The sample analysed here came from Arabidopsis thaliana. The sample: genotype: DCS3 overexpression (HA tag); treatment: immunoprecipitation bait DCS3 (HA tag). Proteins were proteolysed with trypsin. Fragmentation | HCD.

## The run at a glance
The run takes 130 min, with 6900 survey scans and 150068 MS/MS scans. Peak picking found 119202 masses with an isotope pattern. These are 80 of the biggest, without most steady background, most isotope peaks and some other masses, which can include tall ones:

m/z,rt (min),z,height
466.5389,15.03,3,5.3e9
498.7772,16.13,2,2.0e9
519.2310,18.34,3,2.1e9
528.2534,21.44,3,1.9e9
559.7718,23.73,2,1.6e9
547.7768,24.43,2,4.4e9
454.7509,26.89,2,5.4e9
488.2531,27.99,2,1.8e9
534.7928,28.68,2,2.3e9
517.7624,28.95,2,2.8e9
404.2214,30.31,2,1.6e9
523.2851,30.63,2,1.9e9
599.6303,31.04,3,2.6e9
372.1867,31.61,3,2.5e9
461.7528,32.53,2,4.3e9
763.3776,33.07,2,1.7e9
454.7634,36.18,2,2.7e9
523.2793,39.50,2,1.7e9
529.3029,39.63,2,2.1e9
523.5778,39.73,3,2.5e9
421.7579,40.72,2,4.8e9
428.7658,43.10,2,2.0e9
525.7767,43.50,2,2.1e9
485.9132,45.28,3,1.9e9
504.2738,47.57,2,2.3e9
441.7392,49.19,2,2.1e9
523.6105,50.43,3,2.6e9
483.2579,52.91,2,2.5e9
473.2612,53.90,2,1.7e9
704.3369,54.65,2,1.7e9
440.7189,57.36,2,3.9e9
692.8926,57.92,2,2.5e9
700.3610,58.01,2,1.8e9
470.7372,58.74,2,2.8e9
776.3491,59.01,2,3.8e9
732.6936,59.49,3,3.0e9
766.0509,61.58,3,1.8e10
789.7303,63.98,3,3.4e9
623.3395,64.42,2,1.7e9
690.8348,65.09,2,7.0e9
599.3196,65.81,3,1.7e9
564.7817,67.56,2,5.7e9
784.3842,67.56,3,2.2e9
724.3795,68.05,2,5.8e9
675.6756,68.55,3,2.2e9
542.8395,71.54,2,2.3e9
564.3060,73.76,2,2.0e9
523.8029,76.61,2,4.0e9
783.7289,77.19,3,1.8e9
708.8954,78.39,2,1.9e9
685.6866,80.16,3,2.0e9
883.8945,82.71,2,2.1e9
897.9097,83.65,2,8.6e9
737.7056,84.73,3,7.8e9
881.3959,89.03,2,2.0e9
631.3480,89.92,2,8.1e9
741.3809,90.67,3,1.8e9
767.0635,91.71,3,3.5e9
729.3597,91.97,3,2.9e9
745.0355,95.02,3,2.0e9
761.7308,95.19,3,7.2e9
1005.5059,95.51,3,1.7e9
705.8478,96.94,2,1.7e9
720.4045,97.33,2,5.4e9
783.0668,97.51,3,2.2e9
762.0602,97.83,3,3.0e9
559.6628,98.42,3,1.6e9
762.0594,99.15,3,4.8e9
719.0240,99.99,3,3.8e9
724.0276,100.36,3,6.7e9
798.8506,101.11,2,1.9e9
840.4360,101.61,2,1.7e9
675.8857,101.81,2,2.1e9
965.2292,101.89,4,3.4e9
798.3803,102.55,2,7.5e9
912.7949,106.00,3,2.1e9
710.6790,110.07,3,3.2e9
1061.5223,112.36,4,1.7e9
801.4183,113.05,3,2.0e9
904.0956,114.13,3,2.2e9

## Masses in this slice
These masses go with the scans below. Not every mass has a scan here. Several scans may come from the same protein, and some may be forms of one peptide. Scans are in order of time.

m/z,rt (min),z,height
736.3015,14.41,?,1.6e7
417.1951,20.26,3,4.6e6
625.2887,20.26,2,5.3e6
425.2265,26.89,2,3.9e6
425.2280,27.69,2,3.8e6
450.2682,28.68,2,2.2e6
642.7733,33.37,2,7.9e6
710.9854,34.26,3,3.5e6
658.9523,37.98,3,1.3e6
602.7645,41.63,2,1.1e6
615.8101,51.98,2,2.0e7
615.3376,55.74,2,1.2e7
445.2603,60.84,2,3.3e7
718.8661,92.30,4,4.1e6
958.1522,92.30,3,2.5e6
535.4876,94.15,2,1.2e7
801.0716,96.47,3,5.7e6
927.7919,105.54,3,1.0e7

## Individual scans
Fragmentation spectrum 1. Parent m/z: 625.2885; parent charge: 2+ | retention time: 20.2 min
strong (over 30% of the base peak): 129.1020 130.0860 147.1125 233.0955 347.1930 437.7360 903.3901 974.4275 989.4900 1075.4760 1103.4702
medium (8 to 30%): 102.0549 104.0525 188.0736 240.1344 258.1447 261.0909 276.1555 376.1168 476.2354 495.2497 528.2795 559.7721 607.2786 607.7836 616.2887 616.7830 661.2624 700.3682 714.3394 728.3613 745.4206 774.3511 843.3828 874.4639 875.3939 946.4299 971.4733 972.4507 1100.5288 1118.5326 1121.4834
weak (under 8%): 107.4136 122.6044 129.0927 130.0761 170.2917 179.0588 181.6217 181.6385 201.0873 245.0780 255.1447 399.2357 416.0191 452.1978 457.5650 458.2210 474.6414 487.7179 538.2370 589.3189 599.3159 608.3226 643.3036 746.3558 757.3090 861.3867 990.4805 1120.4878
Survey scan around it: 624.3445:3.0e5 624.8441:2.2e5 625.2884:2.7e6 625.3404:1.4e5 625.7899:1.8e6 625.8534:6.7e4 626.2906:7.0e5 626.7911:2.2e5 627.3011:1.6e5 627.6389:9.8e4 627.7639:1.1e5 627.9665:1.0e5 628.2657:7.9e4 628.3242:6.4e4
Peak identities:
* 147.1125 = y1 +K
* 276.1555 = y2 +E
* 347.1930 = y3 +A
* 476.2354 = y4 +E
* 589.3189 = y5 +I
* 745.4206 = y6 +R
* 874.4639 = y7 +E
* 437.7360 = y7++
* 989.4900 = y8 +D
* 495.2497 = y8++
* 1118.5326 = y9 +E
* 559.7721 = y9++
* 261.0909 = b2 +ME
* 376.1168 = b3 +D
* 661.2624 = b5 +ER
* 774.3511 = b6 +I
* 903.3901 = b7 +E
* 452.1978 = b7++
* 974.4275 = b8 +A
* 487.7179 = b8++
* 1103.4702 = b9 +E
* 129.1020 = y1-H2O
* 130.0860 = y1-NH3
* 258.1447 = y2-H2O
* 458.2210 = y4-H2O
* 971.4733 = y8-H2O
* 1100.5288 = y9-H2O
* 233.0955 = a2
* 746.3558 = a6
* 875.3939 = a7
* 946.4299 = a8
* 1075.4760 = a9
* 616.2887 = parent-H2O++
* 616.7830 = parent-NH3++
* 201.0873 = internal-EA
* 245.0780 = internal-ED
* 399.2357 = internal-ERI
* 528.2795 = internal-ERIE
* 102.0549 = imm(E)
* 104.0525 = imm(M)
Sequences that fit:
- MEDERIEAEK (high, 99%)
Protein: Large ribosomal subunit protein bL9c (AT9943_LOCUS12757, A0A7G2EQ94)

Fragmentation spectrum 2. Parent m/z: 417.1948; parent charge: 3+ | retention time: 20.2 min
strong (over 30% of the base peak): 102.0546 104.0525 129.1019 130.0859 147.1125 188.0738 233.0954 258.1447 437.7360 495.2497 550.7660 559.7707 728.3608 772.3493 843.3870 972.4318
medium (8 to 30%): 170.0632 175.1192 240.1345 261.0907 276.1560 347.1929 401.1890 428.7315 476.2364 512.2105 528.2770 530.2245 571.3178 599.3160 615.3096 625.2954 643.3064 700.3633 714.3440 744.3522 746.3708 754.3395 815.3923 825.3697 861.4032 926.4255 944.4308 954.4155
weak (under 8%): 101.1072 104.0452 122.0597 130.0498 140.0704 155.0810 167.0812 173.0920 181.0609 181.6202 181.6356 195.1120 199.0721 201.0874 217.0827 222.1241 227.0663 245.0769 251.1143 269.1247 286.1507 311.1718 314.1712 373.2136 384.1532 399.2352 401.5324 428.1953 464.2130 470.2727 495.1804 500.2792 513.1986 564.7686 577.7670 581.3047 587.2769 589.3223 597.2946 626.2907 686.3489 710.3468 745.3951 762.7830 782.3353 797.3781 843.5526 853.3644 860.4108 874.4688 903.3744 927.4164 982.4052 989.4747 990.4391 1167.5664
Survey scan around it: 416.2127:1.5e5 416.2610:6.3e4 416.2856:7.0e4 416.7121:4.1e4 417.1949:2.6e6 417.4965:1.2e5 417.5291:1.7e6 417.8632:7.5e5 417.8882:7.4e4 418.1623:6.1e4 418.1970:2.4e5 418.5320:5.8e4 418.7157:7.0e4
Same neutral mass as scan 1, in a different charge state and at about the same time. The peaks in common include that scan's y2, y3, y4, y5, y7, y7++, y8++ and y9++.
Peak identities:
* 147.1125 = y1 +K
* 276.1560 = y2 +E
* 347.1929 = y3 +A
* 476.2364 = y4 +E
* 589.3223 = y5 +I
* 373.2136 = y6++ +R
* 874.4688 = y7 +E
* 437.7360 = y7++
* 495.2497 = y8++ +D
* 559.7707 = y9++ +E
* 261.0907 = b2 +ME
* 129.1019 = y1-H2O
* 130.0859 = y1-NH3
* 258.1447 = y2-H2O
* 428.7315 = y7-H2O++
* 550.7660 = y9-H2O++
* 233.0954 = a2
* 625.2954 = parent++
* 173.0920 = internal-EA-CO
* 201.0874 = internal-EA
* 217.0827 = internal-ED-CO
* 227.0663 = internal-ED-H2O
* 245.0769 = internal-ED
* 286.1507 = internal-ER
* 314.1712 = internal-IEA
* 399.2352 = internal-ERI
* 470.2727 = internal-RIEA
* 528.2770 = internal-ERIE
* 530.2245 = internal-EDER
* 101.1072 = imm(K)
* 102.0546 = imm(E)
* 104.0525 = imm(M)
Sequences that fit:
- MEDERIEAEK (high, 99%)
Protein: Large ribosomal subunit protein bL9c (AT9943_LOCUS12757, A0A7G2EQ94)

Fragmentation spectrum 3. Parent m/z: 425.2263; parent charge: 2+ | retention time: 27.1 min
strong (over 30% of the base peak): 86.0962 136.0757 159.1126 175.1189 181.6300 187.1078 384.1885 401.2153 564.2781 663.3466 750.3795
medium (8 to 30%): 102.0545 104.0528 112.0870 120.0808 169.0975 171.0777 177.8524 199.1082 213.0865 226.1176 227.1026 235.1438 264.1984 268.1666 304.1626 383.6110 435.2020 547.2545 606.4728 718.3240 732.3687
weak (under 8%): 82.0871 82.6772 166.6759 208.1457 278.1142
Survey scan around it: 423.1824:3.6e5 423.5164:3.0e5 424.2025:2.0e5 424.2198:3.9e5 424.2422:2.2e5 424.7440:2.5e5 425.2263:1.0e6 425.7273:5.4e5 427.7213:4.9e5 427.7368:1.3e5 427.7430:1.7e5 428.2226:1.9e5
Peak identities:
* 175.1189 = y1 +R
* 304.1626 = y2 +E
* 401.2153 = y3 +P
* 564.2781 = y4 +Y
* 663.3466 = y5 +V
* 750.3795 = y6 +S
* 187.1078 = b2 +VS
* 384.1885 = y3-NH3
* 547.2545 = y4-NH3
* 732.3687 = y6-H2O
* 169.0975 = b2-H2O
* 268.1666 = b3-H2O
* 159.1126 = a2
* 199.1082 = internal-PE-CO
* 227.1026 = internal-PE
* 102.0545 = imm(E)
* 112.0870 = imm(R-NH3)
* 136.0757 = imm(Y)
Sequences that fit:
- VSVYPER (high, 99%)
Protein: hypothetical protein (At3g18580, A0A384L859)

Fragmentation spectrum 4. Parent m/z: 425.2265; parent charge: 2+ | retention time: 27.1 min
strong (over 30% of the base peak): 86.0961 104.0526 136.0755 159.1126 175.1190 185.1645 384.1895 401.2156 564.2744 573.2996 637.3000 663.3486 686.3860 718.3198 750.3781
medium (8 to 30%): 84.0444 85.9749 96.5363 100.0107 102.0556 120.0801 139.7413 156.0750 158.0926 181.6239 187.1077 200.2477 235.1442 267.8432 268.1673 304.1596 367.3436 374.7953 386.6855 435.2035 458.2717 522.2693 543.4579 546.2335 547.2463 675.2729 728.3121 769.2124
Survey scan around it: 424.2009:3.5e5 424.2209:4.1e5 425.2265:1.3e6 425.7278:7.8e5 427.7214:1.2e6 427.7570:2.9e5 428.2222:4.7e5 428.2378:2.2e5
The same precursor as scan 3 and at about the same time. The peaks in common include scan 3's b2, y1, y2, y3, y4, y5 and y6.
Peak identities:
* 175.1190 = y1 +R
* 304.1596 = y2 +E
* 401.2156 = y3 +P
* 564.2744 = y4 +Y
* 663.3486 = y5 +V
* 750.3781 = y6 +S
* 187.1077 = b2 +VS
* 158.0926 = y1-NH3
* 384.1895 = y3-NH3
* 547.2463 = y4-NH3
* 268.1673 = b3-H2O
* 159.1126 = a2
* 84.0444 = imm(E-H2O)
* 102.0556 = imm(E)
* 136.0755 = imm(Y)
Sequences that fit:
- VSVYPER (high, 99%)
Protein: hypothetical protein (At3g18580, A0A384L859)

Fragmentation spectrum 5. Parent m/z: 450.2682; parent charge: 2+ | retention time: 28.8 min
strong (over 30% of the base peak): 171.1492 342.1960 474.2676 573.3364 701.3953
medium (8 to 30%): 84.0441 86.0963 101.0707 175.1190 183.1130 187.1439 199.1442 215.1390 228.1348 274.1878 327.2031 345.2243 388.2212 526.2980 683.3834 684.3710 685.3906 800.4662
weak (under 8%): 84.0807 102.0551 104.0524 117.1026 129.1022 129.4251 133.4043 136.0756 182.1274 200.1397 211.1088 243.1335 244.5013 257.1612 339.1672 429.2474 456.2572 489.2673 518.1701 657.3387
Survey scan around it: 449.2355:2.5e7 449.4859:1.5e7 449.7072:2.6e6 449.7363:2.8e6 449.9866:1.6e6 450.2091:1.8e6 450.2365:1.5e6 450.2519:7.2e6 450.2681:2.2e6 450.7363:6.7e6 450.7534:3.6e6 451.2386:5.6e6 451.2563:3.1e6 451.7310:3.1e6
Peak identities:
* 175.1190 = y1 +R
* 274.1878 = y2 +V
* 345.2243 = y3 +A
* 474.2676 = y4 +E
* 573.3364 = y5 +V
* 701.3953 = y6 +Q
* 800.4662 = y7 +V
* 199.1442 = b2 +VV
* 327.2031 = b3 +Q
* 257.1612 = y2-NH3
* 456.2572 = y4-H2O
* 683.3834 = y6-H2O
* 684.3710 = y6-NH3
* 342.1960 = y6-H2O++
* 171.1492 = a2
* 200.1397 = internal-VQ-CO
* 228.1348 = internal-VQ
* 84.0441 = imm(E-H2O)
* 101.0707 = imm(Q)
* 102.0551 = imm(E)
Sequences that fit:
- VVQVEAVR (high, 99%)
Protein: Nucleoid-associated protein At2g24020, chloroplastic (STIC2, O82230) (or a close relative)

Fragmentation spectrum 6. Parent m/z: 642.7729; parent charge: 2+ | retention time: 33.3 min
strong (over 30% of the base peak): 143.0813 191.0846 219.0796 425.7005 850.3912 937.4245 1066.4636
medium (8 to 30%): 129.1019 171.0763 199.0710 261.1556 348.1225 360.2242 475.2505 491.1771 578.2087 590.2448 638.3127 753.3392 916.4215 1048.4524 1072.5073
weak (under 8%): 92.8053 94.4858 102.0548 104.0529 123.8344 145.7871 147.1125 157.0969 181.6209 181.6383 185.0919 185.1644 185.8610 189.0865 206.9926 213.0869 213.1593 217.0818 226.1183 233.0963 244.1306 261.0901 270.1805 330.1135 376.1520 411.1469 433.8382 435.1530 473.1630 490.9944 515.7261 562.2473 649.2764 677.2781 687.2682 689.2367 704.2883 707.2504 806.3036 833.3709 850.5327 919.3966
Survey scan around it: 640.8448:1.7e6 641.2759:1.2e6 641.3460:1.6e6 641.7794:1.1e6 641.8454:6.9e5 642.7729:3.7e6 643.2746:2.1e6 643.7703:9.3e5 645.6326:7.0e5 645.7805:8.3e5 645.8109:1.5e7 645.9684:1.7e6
Peak identities:
* 147.1125 = y1 +K
* 261.1556 = y2 +N
* 360.2242 = y3 +V
* 475.2505 = y4 +D
* 638.3127 = y5 +Y
* 753.3392 = y6 +D
* 850.3912 = y7 +P
* 425.7005 = y7++
* 937.4245 = y8 +S
* 1066.4636 = y9 +E
* 219.0796 = b2 +SM
* 348.1225 = b3 +E
* 435.1530 = b4 +S
* 129.1019 = y1-H2O
* 244.1306 = y2-NH3
* 833.3709 = y7-NH3
* 1048.4524 = y9-H2O
* 330.1135 = b3-H2O
* 191.0846 = a2
* 157.0969 = internal-SP-CO
* 185.0919 = internal-SP
* 189.0865 = internal-ES-CO
* 199.0710 = internal-ES-H2O
* 213.0869 = internal-PD
* 217.0818 = internal-ES
* 233.0963 = internal-ME-CO
* 261.0901 = internal-ME
* 376.1520 = internal-PDY
* 491.1771 = internal-PDYD
* 590.2448 = internal-PDYDV
* 704.2883 = internal-PDYDVN
* 102.0548 = imm(E)
* 104.0529 = imm(M)
Sequences that fit:
- SMESPDYDVNK (high, 99%)
Protein: Large ribosomal subunit protein bL9c (AT9943_LOCUS12757, A0A7G2EQ94)

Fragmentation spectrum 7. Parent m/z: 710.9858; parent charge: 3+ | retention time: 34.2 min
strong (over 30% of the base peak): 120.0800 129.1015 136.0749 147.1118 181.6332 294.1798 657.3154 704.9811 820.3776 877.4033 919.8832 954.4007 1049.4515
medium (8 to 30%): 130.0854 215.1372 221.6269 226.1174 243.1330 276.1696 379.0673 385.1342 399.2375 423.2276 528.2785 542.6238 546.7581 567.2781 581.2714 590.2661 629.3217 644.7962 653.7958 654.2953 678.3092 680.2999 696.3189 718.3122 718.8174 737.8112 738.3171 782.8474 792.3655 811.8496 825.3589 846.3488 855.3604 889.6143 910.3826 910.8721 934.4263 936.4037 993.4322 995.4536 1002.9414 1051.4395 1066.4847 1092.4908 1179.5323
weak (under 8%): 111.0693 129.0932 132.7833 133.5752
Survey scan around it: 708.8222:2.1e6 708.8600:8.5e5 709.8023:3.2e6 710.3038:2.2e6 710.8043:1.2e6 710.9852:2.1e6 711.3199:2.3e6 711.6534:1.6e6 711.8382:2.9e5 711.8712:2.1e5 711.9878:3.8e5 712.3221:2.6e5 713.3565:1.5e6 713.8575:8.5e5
Peak identities:
* 147.1118 = y1 +K
* 294.1798 = y2 +F
* 423.2276 = y3 +E
* 567.2781 = y5 +GS
* 696.3189 = y6 +E
* 825.3589 = y7 +E
* 954.4007 = y8 +E
* 737.8112 = y13++
* 399.2375 = b3 +RIE
* 528.2785 = b4 +E
* 657.3154 = b5 +E
* 820.3776 = b6 +Y
* 877.4033 = b7 +G
* 934.4263 = b8 +G
* 1049.4515 = b9 +D
* 653.7958 = b11++ +KE
* 718.3122 = b12++ +E
* 782.8474 = b13++ +E
* 129.1015 = y1-H2O
* 130.0854 = y1-NH3
* 276.1696 = y2-H2O
* 678.3092 = y6-H2O
* 936.4037 = y8-H2O
* 1179.5323 = y10-H2O
* 590.2661 = y10-H2O++
* 644.7962 = b11-H2O++
* 846.3488 = b15-NH3++
* 910.3826 = b16-H2O++
* 910.8721 = b16-NH3++
* 629.3217 = a5
* 704.9811 = parent-H2O+++
* 215.1372 = internal-IE-CO
* 243.1330 = internal-IE
* 120.0800 = imm(F)
* 136.0749 = imm(Y)
* 654.2953 = b11++ isotope
* 718.8174 = b12++ isotope
* 738.3171 = y13++ isotope
Sequences that fit:
- RIEEEYGGDKEEEGSEFK (high, 99%)
Protein: Large ribosomal subunit protein bL9c (AT9943_LOCUS12757, A0A7G2EQ94)

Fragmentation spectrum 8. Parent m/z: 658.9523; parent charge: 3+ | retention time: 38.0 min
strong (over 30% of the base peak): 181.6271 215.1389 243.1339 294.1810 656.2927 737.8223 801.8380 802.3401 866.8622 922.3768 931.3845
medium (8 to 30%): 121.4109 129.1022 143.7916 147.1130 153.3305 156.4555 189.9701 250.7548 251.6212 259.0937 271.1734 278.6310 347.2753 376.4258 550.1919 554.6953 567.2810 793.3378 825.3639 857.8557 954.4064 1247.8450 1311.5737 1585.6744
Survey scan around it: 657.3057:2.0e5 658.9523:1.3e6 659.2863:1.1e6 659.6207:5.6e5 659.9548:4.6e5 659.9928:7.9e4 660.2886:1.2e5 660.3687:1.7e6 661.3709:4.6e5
Relative to scan 7, this peptide measures about 156.10 Da lighter. Shared peaks include scan 7's y1, y2, y5, y7, y8 and y13++. Moved by the same mass: that scan's b3 to 243.1339 (b2 here).
Peak identities:
* 147.1130 = y1 +K
* 294.1810 = y2 +F
* 567.2810 = y5 +GSE
* 825.3639 = y7 +EE
* 954.4064 = y8 +E
* 1311.5737 = y12
* 656.2927 = y12++
* 737.8223 = y13++ +Y
* 802.3401 = y14++ +E
* 866.8622 = y15++ +E
* 931.3845 = y16++ +E
* 243.1339 = b2 +IE
* 129.1022 = y1-H2O
* 1585.6744 = y14-H2O
* 793.3378 = y14-H2O++
* 857.8557 = y15-H2O++
* 922.3768 = y16-H2O++
* 215.1389 = a2
* 259.0937 = internal-EE
Sequences that fit:
- IEEEYGGDKEEEGSEFK (high, 99%)
Protein: Large ribosomal subunit protein bL9c (AT9943_LOCUS12757, A0A7G2EQ94)

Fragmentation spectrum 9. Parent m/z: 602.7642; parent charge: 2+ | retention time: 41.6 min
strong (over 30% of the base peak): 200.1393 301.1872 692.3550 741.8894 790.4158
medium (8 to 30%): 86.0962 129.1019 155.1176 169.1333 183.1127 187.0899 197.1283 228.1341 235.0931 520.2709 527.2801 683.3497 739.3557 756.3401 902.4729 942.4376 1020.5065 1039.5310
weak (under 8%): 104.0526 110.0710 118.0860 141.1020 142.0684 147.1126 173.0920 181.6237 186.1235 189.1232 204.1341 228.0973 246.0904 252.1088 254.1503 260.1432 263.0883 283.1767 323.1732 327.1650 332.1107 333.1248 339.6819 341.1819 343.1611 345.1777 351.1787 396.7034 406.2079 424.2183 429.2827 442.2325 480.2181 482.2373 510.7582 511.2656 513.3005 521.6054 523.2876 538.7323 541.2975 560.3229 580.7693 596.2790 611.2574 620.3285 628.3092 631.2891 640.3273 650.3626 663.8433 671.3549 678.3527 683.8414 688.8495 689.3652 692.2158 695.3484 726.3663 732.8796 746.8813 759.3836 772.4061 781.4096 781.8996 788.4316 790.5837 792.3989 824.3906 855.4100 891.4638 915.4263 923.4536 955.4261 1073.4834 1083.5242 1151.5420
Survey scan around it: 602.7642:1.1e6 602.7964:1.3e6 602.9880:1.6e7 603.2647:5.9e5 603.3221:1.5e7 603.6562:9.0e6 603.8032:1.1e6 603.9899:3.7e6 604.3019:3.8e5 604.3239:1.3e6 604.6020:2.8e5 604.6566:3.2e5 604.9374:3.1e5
Peak identities:
* 147.1126 = y1 +K
* 756.3401 = y6
* 855.4100 = y7 +V
* 942.4376 = y8 +S
* 1073.4834 = y9 +M
* 263.0883 = b2 +MM
* 129.1019 = y1-H2O
* 332.1107 = b3-H2O
* 235.0931 = a2
* 104.0526 = imm(M)
Sequences that fit:
- MMSVSTYEEK (fairly high, 90%)
Protein: Valine--tRNA ligase, mitochondrial 1 (TWN2, P93736)

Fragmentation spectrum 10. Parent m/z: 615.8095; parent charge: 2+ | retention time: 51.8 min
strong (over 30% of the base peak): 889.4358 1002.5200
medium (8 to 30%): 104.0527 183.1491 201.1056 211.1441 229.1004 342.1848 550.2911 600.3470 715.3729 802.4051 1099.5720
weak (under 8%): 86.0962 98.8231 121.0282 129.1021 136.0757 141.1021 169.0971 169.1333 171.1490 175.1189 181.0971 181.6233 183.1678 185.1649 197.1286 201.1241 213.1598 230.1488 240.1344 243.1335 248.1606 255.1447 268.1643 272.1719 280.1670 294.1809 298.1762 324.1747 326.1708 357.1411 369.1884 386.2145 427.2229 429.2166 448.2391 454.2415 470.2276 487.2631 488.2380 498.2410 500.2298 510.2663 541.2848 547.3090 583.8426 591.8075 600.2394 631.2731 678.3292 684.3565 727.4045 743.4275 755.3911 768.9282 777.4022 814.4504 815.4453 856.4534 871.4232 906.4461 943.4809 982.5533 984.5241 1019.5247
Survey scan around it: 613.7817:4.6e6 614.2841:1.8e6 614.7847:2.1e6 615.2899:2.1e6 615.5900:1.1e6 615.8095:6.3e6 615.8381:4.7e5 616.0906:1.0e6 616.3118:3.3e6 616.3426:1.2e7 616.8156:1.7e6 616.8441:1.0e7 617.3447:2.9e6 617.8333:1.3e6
Peak identities:
* 175.1189 = y1 +R
* 272.1719 = y2 +P
* 386.2145 = y3 +N
* 487.2631 = y4 +T
* 600.3470 = y5 +L
* 715.3729 = y6 +D
* 802.4051 = y7 +S
* 889.4358 = y8 +S
* 1002.5200 = y9 +I
* 1099.5720 = y10 +P
* 550.2911 = y10++
* 229.1004 = b2 +MP
* 342.1848 = b3 +I
* 429.2166 = b4 +S
* 631.2731 = b6 +SD
* 255.1447 = y2-NH3
* 369.1884 = y3-NH3
* 871.4232 = y8-H2O
* 541.2848 = y10-H2O++
* 324.1747 = b3-H2O
* 498.2410 = b5-H2O
* 201.1056 = a2
* 183.1491 = internal-PI-CO
* 201.1241 = internal-IS
* 211.1441 = internal-PI
* 280.1670 = internal-PIS-H2O
* 298.1762 = internal-PIS
* 86.0962 = imm(L/I)
* 104.0527 = imm(M)
Sequences that fit:
- MPISSDLTNPR (high, 99%)
Protein: Bifunctional dTDP-4-dehydrorhamnose 3,5-epimerase/dTDP-4-dehydrorhamnose reductase (NRS/ER, Q9LQ04)

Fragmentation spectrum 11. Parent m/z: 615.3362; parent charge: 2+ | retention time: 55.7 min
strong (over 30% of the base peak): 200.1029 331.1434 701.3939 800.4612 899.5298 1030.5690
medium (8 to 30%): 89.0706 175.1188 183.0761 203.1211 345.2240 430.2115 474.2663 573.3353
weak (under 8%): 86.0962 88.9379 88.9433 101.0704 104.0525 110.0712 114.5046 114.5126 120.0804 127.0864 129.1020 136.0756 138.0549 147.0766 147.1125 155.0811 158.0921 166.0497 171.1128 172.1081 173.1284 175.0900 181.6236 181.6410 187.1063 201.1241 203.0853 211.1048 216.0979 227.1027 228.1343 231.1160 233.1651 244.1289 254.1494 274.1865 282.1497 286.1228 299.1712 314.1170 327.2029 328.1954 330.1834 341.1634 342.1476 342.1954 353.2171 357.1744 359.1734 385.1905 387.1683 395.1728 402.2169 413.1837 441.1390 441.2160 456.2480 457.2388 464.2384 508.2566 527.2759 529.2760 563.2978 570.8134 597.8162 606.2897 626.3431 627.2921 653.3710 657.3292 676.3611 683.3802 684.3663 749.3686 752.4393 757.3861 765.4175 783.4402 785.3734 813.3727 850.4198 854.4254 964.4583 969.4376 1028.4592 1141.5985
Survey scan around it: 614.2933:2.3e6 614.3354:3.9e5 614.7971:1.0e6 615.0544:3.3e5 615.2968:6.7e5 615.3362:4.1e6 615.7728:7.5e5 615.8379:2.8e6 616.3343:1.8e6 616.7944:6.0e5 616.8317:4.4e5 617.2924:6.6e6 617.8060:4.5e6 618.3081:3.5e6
Compared with scan 5, the neutral mass is about 330.14 Da heavier. The peaks in common include that scan's y1, y2, y3, y4, y5, y6 and y7. Shifted by that mass: that scan's b2 to 529.2760 (b5 here).
Peak identities:
* 175.1188 = y1 +R
* 274.1865 = y2 +V
* 345.2240 = y3 +A
* 474.2663 = y4 +E
* 573.3353 = y5 +V
* 701.3939 = y6 +Q
* 800.4612 = y7 +V
* 899.5298 = y8 +V
* 1030.5690 = y9 +M
* 200.1029 = b2 +AQ
* 331.1434 = b3 +M
* 430.2115 = b4 +V
* 529.2760 = b5 +V
* 158.0921 = y1-NH3
* 328.1954 = y3-NH3
* 457.2388 = y4-NH3
* 683.3802 = y6-H2O
* 684.3663 = y6-NH3
* 342.1954 = y6-H2O++
* 783.4402 = y7-NH3
* 1141.5985 = y10-NH3
* 570.8134 = y10-H2O++
* 183.0761 = b2-NH3
* 314.1170 = b3-NH3
* 413.1837 = b4-NH3
* 172.1081 = a2
* 402.2169 = a4
* 171.1128 = internal-AV
* 203.1211 = internal-MV-CO
* 228.1343 = internal-VQ
* 231.1160 = internal-MV
* 327.2029 = internal-VVQ
* 330.1834 = internal-MVV
* 357.1744 = internal-QVE
* 359.1734 = internal-QMV
* 456.2480 = internal-VQVE
* 101.0704 = imm(Q)
* 104.0525 = imm(M)
Sequences that fit:
- AQMVVQVEAVR (high, 99%)
Protein: Nucleoid-associated protein At2g24020, chloroplastic (STIC2, O82230) (or a close relative)

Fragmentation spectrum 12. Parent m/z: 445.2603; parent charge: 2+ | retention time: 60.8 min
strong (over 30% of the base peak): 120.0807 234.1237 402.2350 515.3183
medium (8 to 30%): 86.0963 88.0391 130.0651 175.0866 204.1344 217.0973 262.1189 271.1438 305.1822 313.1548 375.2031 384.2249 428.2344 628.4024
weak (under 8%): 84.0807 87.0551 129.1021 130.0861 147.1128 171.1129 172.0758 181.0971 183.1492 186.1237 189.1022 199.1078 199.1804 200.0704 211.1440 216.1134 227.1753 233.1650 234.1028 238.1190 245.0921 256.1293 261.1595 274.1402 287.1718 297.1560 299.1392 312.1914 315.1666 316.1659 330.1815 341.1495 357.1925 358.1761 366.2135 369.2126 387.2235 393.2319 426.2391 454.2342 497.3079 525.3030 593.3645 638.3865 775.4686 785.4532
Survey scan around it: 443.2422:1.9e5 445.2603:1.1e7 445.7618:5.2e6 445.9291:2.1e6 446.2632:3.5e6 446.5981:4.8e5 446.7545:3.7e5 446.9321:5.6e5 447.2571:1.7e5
Peak identities:
* 147.1128 = y1 +K
* 204.1344 = y2 +G
* 305.1822 = y3 +T
* 402.2350 = y4 +P
* 515.3183 = y5 +L
* 628.4024 = y6 +L
* 775.4686 = y7 +F
* 262.1189 = b2 +NF
* 375.2031 = b3 +L
* 129.1021 = y1-H2O
* 130.0861 = y1-NH3
* 186.1237 = y2-H2O
* 287.1718 = y3-H2O
* 384.2249 = y4-H2O
* 497.3079 = y5-H2O
* 245.0921 = b2-NH3
* 357.1925 = b3-H2O
* 358.1761 = b3-NH3
* 87.0551 = a1
* 234.1237 = a2
* 171.1129 = internal-PT-CO
* 181.0971 = internal-PT-H2O
* 183.1492 = internal-LP-CO
* 199.1078 = internal-PT
* 199.1804 = internal-LL-CO
* 211.1440 = internal-LP
* 227.1753 = internal-LL
* 233.1650 = internal-FL-CO
* 238.1190 = internal-PTG-H2O
* 256.1293 = internal-PTG
* 261.1595 = internal-FL
* 312.1914 = internal-LPT
* 369.2126 = internal-LPTG
* 84.0807 = imm(K-NH3)
* 86.0963 = imm(L/I)
* 120.0807 = imm(F)
Sequences that fit:
- NFLLPTGK (high, 99%)
Protein: Large ribosomal subunit protein bL9c (AT9943_LOCUS12757, A0A7G2EQ94)

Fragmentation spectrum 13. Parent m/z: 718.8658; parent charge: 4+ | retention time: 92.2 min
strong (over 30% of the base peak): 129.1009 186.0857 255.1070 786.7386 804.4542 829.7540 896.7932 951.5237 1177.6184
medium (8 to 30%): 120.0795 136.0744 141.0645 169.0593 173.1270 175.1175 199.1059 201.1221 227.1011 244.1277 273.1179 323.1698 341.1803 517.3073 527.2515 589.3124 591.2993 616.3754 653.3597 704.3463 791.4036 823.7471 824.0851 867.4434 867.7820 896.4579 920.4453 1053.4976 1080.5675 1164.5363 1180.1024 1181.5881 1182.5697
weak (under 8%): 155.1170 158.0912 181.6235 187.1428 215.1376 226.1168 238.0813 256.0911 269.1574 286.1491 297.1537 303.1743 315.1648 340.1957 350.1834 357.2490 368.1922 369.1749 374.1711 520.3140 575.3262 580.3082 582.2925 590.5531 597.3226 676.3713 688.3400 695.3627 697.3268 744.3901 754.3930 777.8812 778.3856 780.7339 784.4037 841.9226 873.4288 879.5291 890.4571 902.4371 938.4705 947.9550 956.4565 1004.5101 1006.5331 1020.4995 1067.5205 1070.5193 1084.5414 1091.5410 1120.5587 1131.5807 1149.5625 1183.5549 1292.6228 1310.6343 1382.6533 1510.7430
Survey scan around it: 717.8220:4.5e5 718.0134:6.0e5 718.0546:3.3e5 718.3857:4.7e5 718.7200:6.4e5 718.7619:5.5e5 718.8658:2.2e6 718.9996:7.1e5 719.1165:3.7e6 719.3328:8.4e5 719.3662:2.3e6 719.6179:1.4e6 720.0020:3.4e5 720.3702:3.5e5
Peak identities:
* 175.1175 = y1 +R
* 303.1743 = y2 +Q
* 517.3073 = y4 +TI
* 616.3754 = y5 +V
* 804.4542 = y7 +ST
* 951.5237 = y8 +F
* 1080.5675 = y9 +E
* 1177.6184 = y10 +P
* 589.3124 = y10++
* 653.3597 = y11++ +K
* 784.4037 = y13++ +FD
* 841.9226 = y14++ +D
* 947.9550 = y16++ +PD
* 1004.5101 = y17++ +L
* 754.3930 = y19+++ +PR
* 786.7386 = y20+++ +P
* 829.7540 = y21+++ +E
* 867.4434 = y22+++ +I
* 896.4579 = y23+++ +S
* 186.0857 = b2 +AN
* 273.1179 = b3 +S
* 286.1491 = y2-NH3
* 580.3082 = y10-H2O++
* 169.0593 = b2-NH3
* 255.1070 = b3-H2O
* 256.0911 = b3-NH3
* 368.1922 = b4-H2O
* 369.1749 = b4-NH3
* 158.0912 = a2
* 173.1270 = internal-SI-CO
* 187.1428 = internal-TI-CO
* 199.1059 = internal-EP-CO
* 201.1221 = internal-SI
* 215.1376 = internal-TI
* 227.1011 = internal-EP
* 244.1277 = internal-DK
* 297.1537 = internal-NSI-H2O
* 315.1648 = internal-NSI
* 341.1803 = internal-DKP
* 374.1711 = internal-PEF
* 676.3713 = internal-PPRLPD
* 120.0795 = imm(F)
* 867.7820 = y22+++ isotope
* 896.7932 = y23+++ isotope
Sequences that fit:
- ANSIEPPRLPDDFDKPEFSTVTIQR (high, 99%)
Protein: Large ribosomal subunit protein bL9c (AT9943_LOCUS12757, A0A7G2EQ94)

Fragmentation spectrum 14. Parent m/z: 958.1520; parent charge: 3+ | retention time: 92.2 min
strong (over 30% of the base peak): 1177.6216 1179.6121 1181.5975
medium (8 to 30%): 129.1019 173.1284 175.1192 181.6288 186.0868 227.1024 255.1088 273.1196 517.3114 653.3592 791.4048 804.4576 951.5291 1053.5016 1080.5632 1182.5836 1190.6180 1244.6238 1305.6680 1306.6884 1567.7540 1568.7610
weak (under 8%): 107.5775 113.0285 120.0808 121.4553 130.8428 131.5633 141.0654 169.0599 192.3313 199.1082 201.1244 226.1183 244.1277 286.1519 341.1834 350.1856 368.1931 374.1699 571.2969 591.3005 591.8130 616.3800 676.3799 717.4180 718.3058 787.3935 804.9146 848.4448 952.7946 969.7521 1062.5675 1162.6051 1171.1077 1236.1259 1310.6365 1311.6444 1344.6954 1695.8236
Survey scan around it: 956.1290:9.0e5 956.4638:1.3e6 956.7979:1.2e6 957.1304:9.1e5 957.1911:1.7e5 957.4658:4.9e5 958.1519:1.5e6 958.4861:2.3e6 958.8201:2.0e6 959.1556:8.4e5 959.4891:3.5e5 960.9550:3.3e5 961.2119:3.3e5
The same neutral mass as scan 13, in a different charge state and at about the same time. The peaks in common include that scan's y1, y4, y5, y7, y8, y9, y10 and y11++.
Peak identities:
* 175.1192 = y1 +R
* 517.3114 = y4 +TIQ
* 616.3800 = y5 +V
* 717.4180 = y6 +T
* 804.4576 = y7 +S
* 951.5291 = y8 +F
* 1080.5632 = y9 +E
* 1177.6216 = y10 +P
* 653.3592 = y11++ +K
* 1179.6121 = y20++
* 186.0868 = b2 +AN
* 273.1196 = b3 +S
* 1190.6180 = b11
* 1305.6680 = b12 +D
* 1567.7540 = b14 +FD
* 1695.8236 = b15 +K
* 286.1519 = y2-NH3
* 1062.5675 = y9-H2O
* 1171.1077 = y20-NH3++
* 169.0599 = b2-NH3
* 255.1088 = b3-H2O
* 368.1931 = b4-H2O
* 173.1284 = internal-SI-CO
* 199.1082 = internal-EP-CO
* 201.1244 = internal-SI
* 227.1024 = internal-EP
* 244.1277 = internal-DK
* 341.1834 = internal-DKP
* 374.1699 = internal-PEF
* 676.3799 = internal-PPRLPD
* 718.3058 = internal-PDDFDK
* 120.0808 = imm(F)
* 1568.7610 = b14 isotope
Sequences that fit:
- ANSIEPPRLPDDFDKPEFSTVTIQR (high, 99%)
Protein: Large ribosomal subunit protein bL9c (AT9943_LOCUS12757, A0A7G2EQ94)

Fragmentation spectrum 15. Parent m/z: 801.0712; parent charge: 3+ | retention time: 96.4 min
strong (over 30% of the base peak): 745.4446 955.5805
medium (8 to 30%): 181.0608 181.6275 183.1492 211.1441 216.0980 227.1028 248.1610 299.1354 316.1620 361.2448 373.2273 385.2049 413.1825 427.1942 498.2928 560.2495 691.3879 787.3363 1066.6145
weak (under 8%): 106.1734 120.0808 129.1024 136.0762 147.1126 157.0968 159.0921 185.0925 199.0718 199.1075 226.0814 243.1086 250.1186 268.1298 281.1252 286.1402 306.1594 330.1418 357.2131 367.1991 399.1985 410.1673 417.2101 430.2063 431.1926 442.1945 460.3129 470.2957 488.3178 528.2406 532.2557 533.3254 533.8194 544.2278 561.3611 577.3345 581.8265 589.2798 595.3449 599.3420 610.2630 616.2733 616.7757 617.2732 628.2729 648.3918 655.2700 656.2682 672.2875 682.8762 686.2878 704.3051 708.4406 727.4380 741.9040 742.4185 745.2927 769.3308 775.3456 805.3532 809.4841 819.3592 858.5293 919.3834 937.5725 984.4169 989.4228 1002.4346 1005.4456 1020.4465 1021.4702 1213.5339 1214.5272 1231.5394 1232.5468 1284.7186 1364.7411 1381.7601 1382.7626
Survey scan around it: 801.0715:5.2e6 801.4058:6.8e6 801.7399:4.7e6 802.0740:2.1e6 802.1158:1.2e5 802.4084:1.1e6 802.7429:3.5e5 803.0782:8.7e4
Peak identities:
* 147.1126 = y1 +K
* 248.1610 = y2 +T
* 361.2448 = y3 +L
* 460.3129 = y4 +V
* 561.3611 = y5 +T
* 648.3918 = y6 +S
* 745.4446 = y7 +P
* 373.2273 = y7++
* 858.5293 = y8 +L
* 955.5805 = y9 +P
* 599.3420 = y11++ +NQ
* 1284.7186 = y12 +S
* 1381.7601 = y13 +P
* 691.3879 = y13++
* 741.9040 = y14++ +T
* 216.0980 = b2 +SQ
* 442.1945 = b4 +PE
* 628.2729 = b5 +W
* 775.3456 = b6 +F
* 919.3834 = b8 +GS
* 1020.4465 = b9 +T
* 129.1024 = y1-H2O
* 727.4380 = y7-H2O
* 937.5725 = y9-H2O
* 1066.6145 = y10-NH3
* 533.3254 = y10-H2O++
* 1364.7411 = y13-NH3
* 682.8762 = y13-NH3++
* 199.0718 = b2-NH3
* 610.2630 = b5-H2O
* 1002.4346 = b9-H2O
* 157.0968 = internal-PS-CO
* 183.1492 = internal-PL-CO
* 185.0925 = internal-PS
* 199.1075 = internal-TP
* 211.1441 = internal-PL
* 227.1028 = internal-PE
* 243.1086 = internal-NQ
* 268.1298 = internal-STP-H2O
* 281.1252 = internal-PSN-H2O
* 286.1402 = internal-STP
* 299.1354 = internal-PSN
* 330.1418 = internal-SNQ
* 385.2049 = internal-PSTV
* 413.1825 = internal-PEW
* 427.1942 = internal-PSNQ
* 498.2928 = internal-PSTVL
* 560.2495 = internal-PEWF
* 595.3449 = internal-PLPSTV
* 617.2732 = internal-PEWFG
* 704.3051 = internal-PEWFGS
* 120.0808 = imm(F)
* 159.0921 = imm(W)
* 1382.7626 = y13 isotope
Sequences that fit:
- SQPEWFGSTPSNQPLPSTVLTK (high, 99%)
Protein: Large ribosomal subunit protein bL9c (AT9943_LOCUS12757, A0A7G2EQ94)

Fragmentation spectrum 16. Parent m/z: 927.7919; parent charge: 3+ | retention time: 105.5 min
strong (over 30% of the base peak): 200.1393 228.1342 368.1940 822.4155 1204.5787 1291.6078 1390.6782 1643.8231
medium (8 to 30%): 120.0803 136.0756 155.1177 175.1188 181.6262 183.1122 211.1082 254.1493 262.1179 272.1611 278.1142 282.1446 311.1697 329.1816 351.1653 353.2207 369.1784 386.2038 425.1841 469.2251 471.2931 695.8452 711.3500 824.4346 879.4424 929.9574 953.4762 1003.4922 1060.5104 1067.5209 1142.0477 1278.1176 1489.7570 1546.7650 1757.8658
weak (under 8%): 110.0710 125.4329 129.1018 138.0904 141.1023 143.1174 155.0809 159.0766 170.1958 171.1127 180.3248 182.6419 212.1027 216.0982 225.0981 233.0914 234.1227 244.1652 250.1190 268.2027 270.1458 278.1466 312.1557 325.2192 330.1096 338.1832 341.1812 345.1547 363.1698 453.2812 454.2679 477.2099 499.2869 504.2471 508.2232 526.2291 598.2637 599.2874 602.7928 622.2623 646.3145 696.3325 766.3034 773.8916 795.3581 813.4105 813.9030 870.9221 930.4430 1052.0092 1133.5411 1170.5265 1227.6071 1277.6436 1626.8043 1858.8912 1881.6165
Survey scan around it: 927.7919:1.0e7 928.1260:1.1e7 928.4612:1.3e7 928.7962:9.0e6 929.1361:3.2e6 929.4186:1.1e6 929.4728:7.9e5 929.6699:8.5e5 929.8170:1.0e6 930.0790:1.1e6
Peak identities:
* 175.1188 = y1 +R
* 338.1832 = y2 +Y
* 469.2251 = y3 +M
* 598.2637 = y4 +E
* 711.3500 = y5 +L
* 824.4346 = y6 +I
* 953.4762 = y7 +E
* 1067.5209 = y8 +N
* 1204.5787 = y9 +H
* 602.7928 = y9++
* 1291.6078 = y10 +S
* 646.3145 = y10++
* 1390.6782 = y11 +V
* 695.8452 = y11++
* 1489.7570 = y12 +V
* 1546.7650 = y13 +G
* 773.8916 = y13++
* 1643.8231 = y14 +P
* 822.4155 = y14++
* 1757.8658 = y15 +N
* 879.4424 = y15++
* 1858.8912 = y16 +T
* 929.9574 = y16++
* 1003.4922 = y17++ +F
* 1060.5104 = y18++ +N
* 1142.0477 = y19++ +Y
* 228.1342 = b2 +NL
* 329.1816 = b3 +T
* 386.2038 = b4 +G
* 499.2869 = b5 +I
* 1626.8043 = y14-NH3
* 813.4105 = y14-H2O++
* 813.9030 = y14-NH3++
* 870.9221 = y15-NH3++
* 1052.0092 = y18-NH3++
* 1133.5411 = y19-NH3++
* 211.1082 = b2-NH3
* 311.1697 = b3-H2O
* 312.1557 = b3-NH3
* 368.1940 = b4-H2O
* 369.1784 = b4-NH3
* 200.1393 = a2
* 471.2931 = a5
* 143.1174 = internal-GI-CO
* 155.0809 = internal-PG
* 159.0766 = internal-TG
* 171.1127 = internal-GI
* 212.1027 = internal-NP
* 216.0982 = internal-TN
* 225.0981 = internal-SH
* 234.1227 = internal-NF-CO
* 250.1190 = internal-YN-CO
* 254.1493 = internal-PGV
* 262.1179 = internal-NF
* 272.1611 = internal-LTG
* 278.1142 = internal-YN
* 353.2207 = internal-PGVV
* 425.1841 = internal-YNF
* 477.2099 = internal-NFTN
* 526.2291 = internal-YNFT
* 110.0710 = imm(H)
* 120.0803 = imm(F)
* 136.0756 = imm(Y)
Sequences that fit:
- NLTGIYNFTNPGVVSHNEILEMYR (high, 99%)
Protein: Bifunctional dTDP-4-dehydrorhamnose 3,5-epimerase/dTDP-4-dehydrorhamnose reductase (NRS/ER, Q9LQ04)

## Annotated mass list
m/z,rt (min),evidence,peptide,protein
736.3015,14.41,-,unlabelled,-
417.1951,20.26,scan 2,MEDERIEAEK,Large ribosomal subunit protein bL9c (A0A7G2EQ94)
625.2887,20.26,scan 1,MEDERIEAEK,Large ribosomal subunit protein bL9c (A0A7G2EQ94)
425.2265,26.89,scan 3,VSVYPER,hypothetical protein (A0A384L859)
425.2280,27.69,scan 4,VSVYPER,hypothetical protein (A0A384L859)
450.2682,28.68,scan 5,VVQVEAVR,STIC2 (or a close relative)
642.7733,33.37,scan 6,SMESPDYDVNK,Large ribosomal subunit protein bL9c (A0A7G2EQ94)
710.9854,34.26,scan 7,RIEEEYGGDKEEEGSEFK,Large ribosomal subunit protein bL9c (A0A7G2EQ94)
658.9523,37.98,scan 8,IEEEYGGDKEEEGSEFK,Large ribosomal subunit protein bL9c (A0A7G2EQ94)
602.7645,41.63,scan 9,MMSVSTYEEK,TWN2
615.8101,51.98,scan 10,MPISSDLTNPR,NRS/ER
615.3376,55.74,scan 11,AQMVVQVEAVR,STIC2 (or a close relative)
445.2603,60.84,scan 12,NFLLPTGK,Large ribosomal subunit protein bL9c (A0A7G2EQ94)
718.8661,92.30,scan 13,ANSIEPPRLPDDFDKPEFSTVTIQR,Large ribosomal subunit protein bL9c (A0A7G2EQ94)
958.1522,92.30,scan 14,ANSIEPPRLPDDFDKPEFSTVTIQR,Large ribosomal subunit protein bL9c (A0A7G2EQ94)
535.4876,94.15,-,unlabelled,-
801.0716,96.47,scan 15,SQPEWFGSTPSNQPLPSTVLTK,Large ribosomal subunit protein bL9c (A0A7G2EQ94)
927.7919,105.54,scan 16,NLTGIYNFTNPGVVSHNEILEMYR,NRS/ER

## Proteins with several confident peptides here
- Scans 1, 2, 6, 7, 8, 12, 13, 14 and 15: 7 peptides of Large ribosomal subunit protein bL9c (AT9943_LOCUS12757, A0A7G2EQ94). These scans cover residues 373-390, 517-541, 698-708, 737-758, 901-908 and 922-931 of its 1021 residues.
- Scans 5 and 11: 2 peptides of Nucleoid-associated protein At2g24020, chloroplastic (STIC2, O82230). These scans cover residues 85-95 of its 182 residues. Each could also come from a close relative.
- Scans 10 and 16: 2 peptides of Bifunctional dTDP-4-dehydrorhamnose 3,5-epimerase/dTDP-4-dehydrorhamnose reductase (NRS/ER, Q9LQ04). These scans cover residues 168-178 and 214-237 of its 301 residues.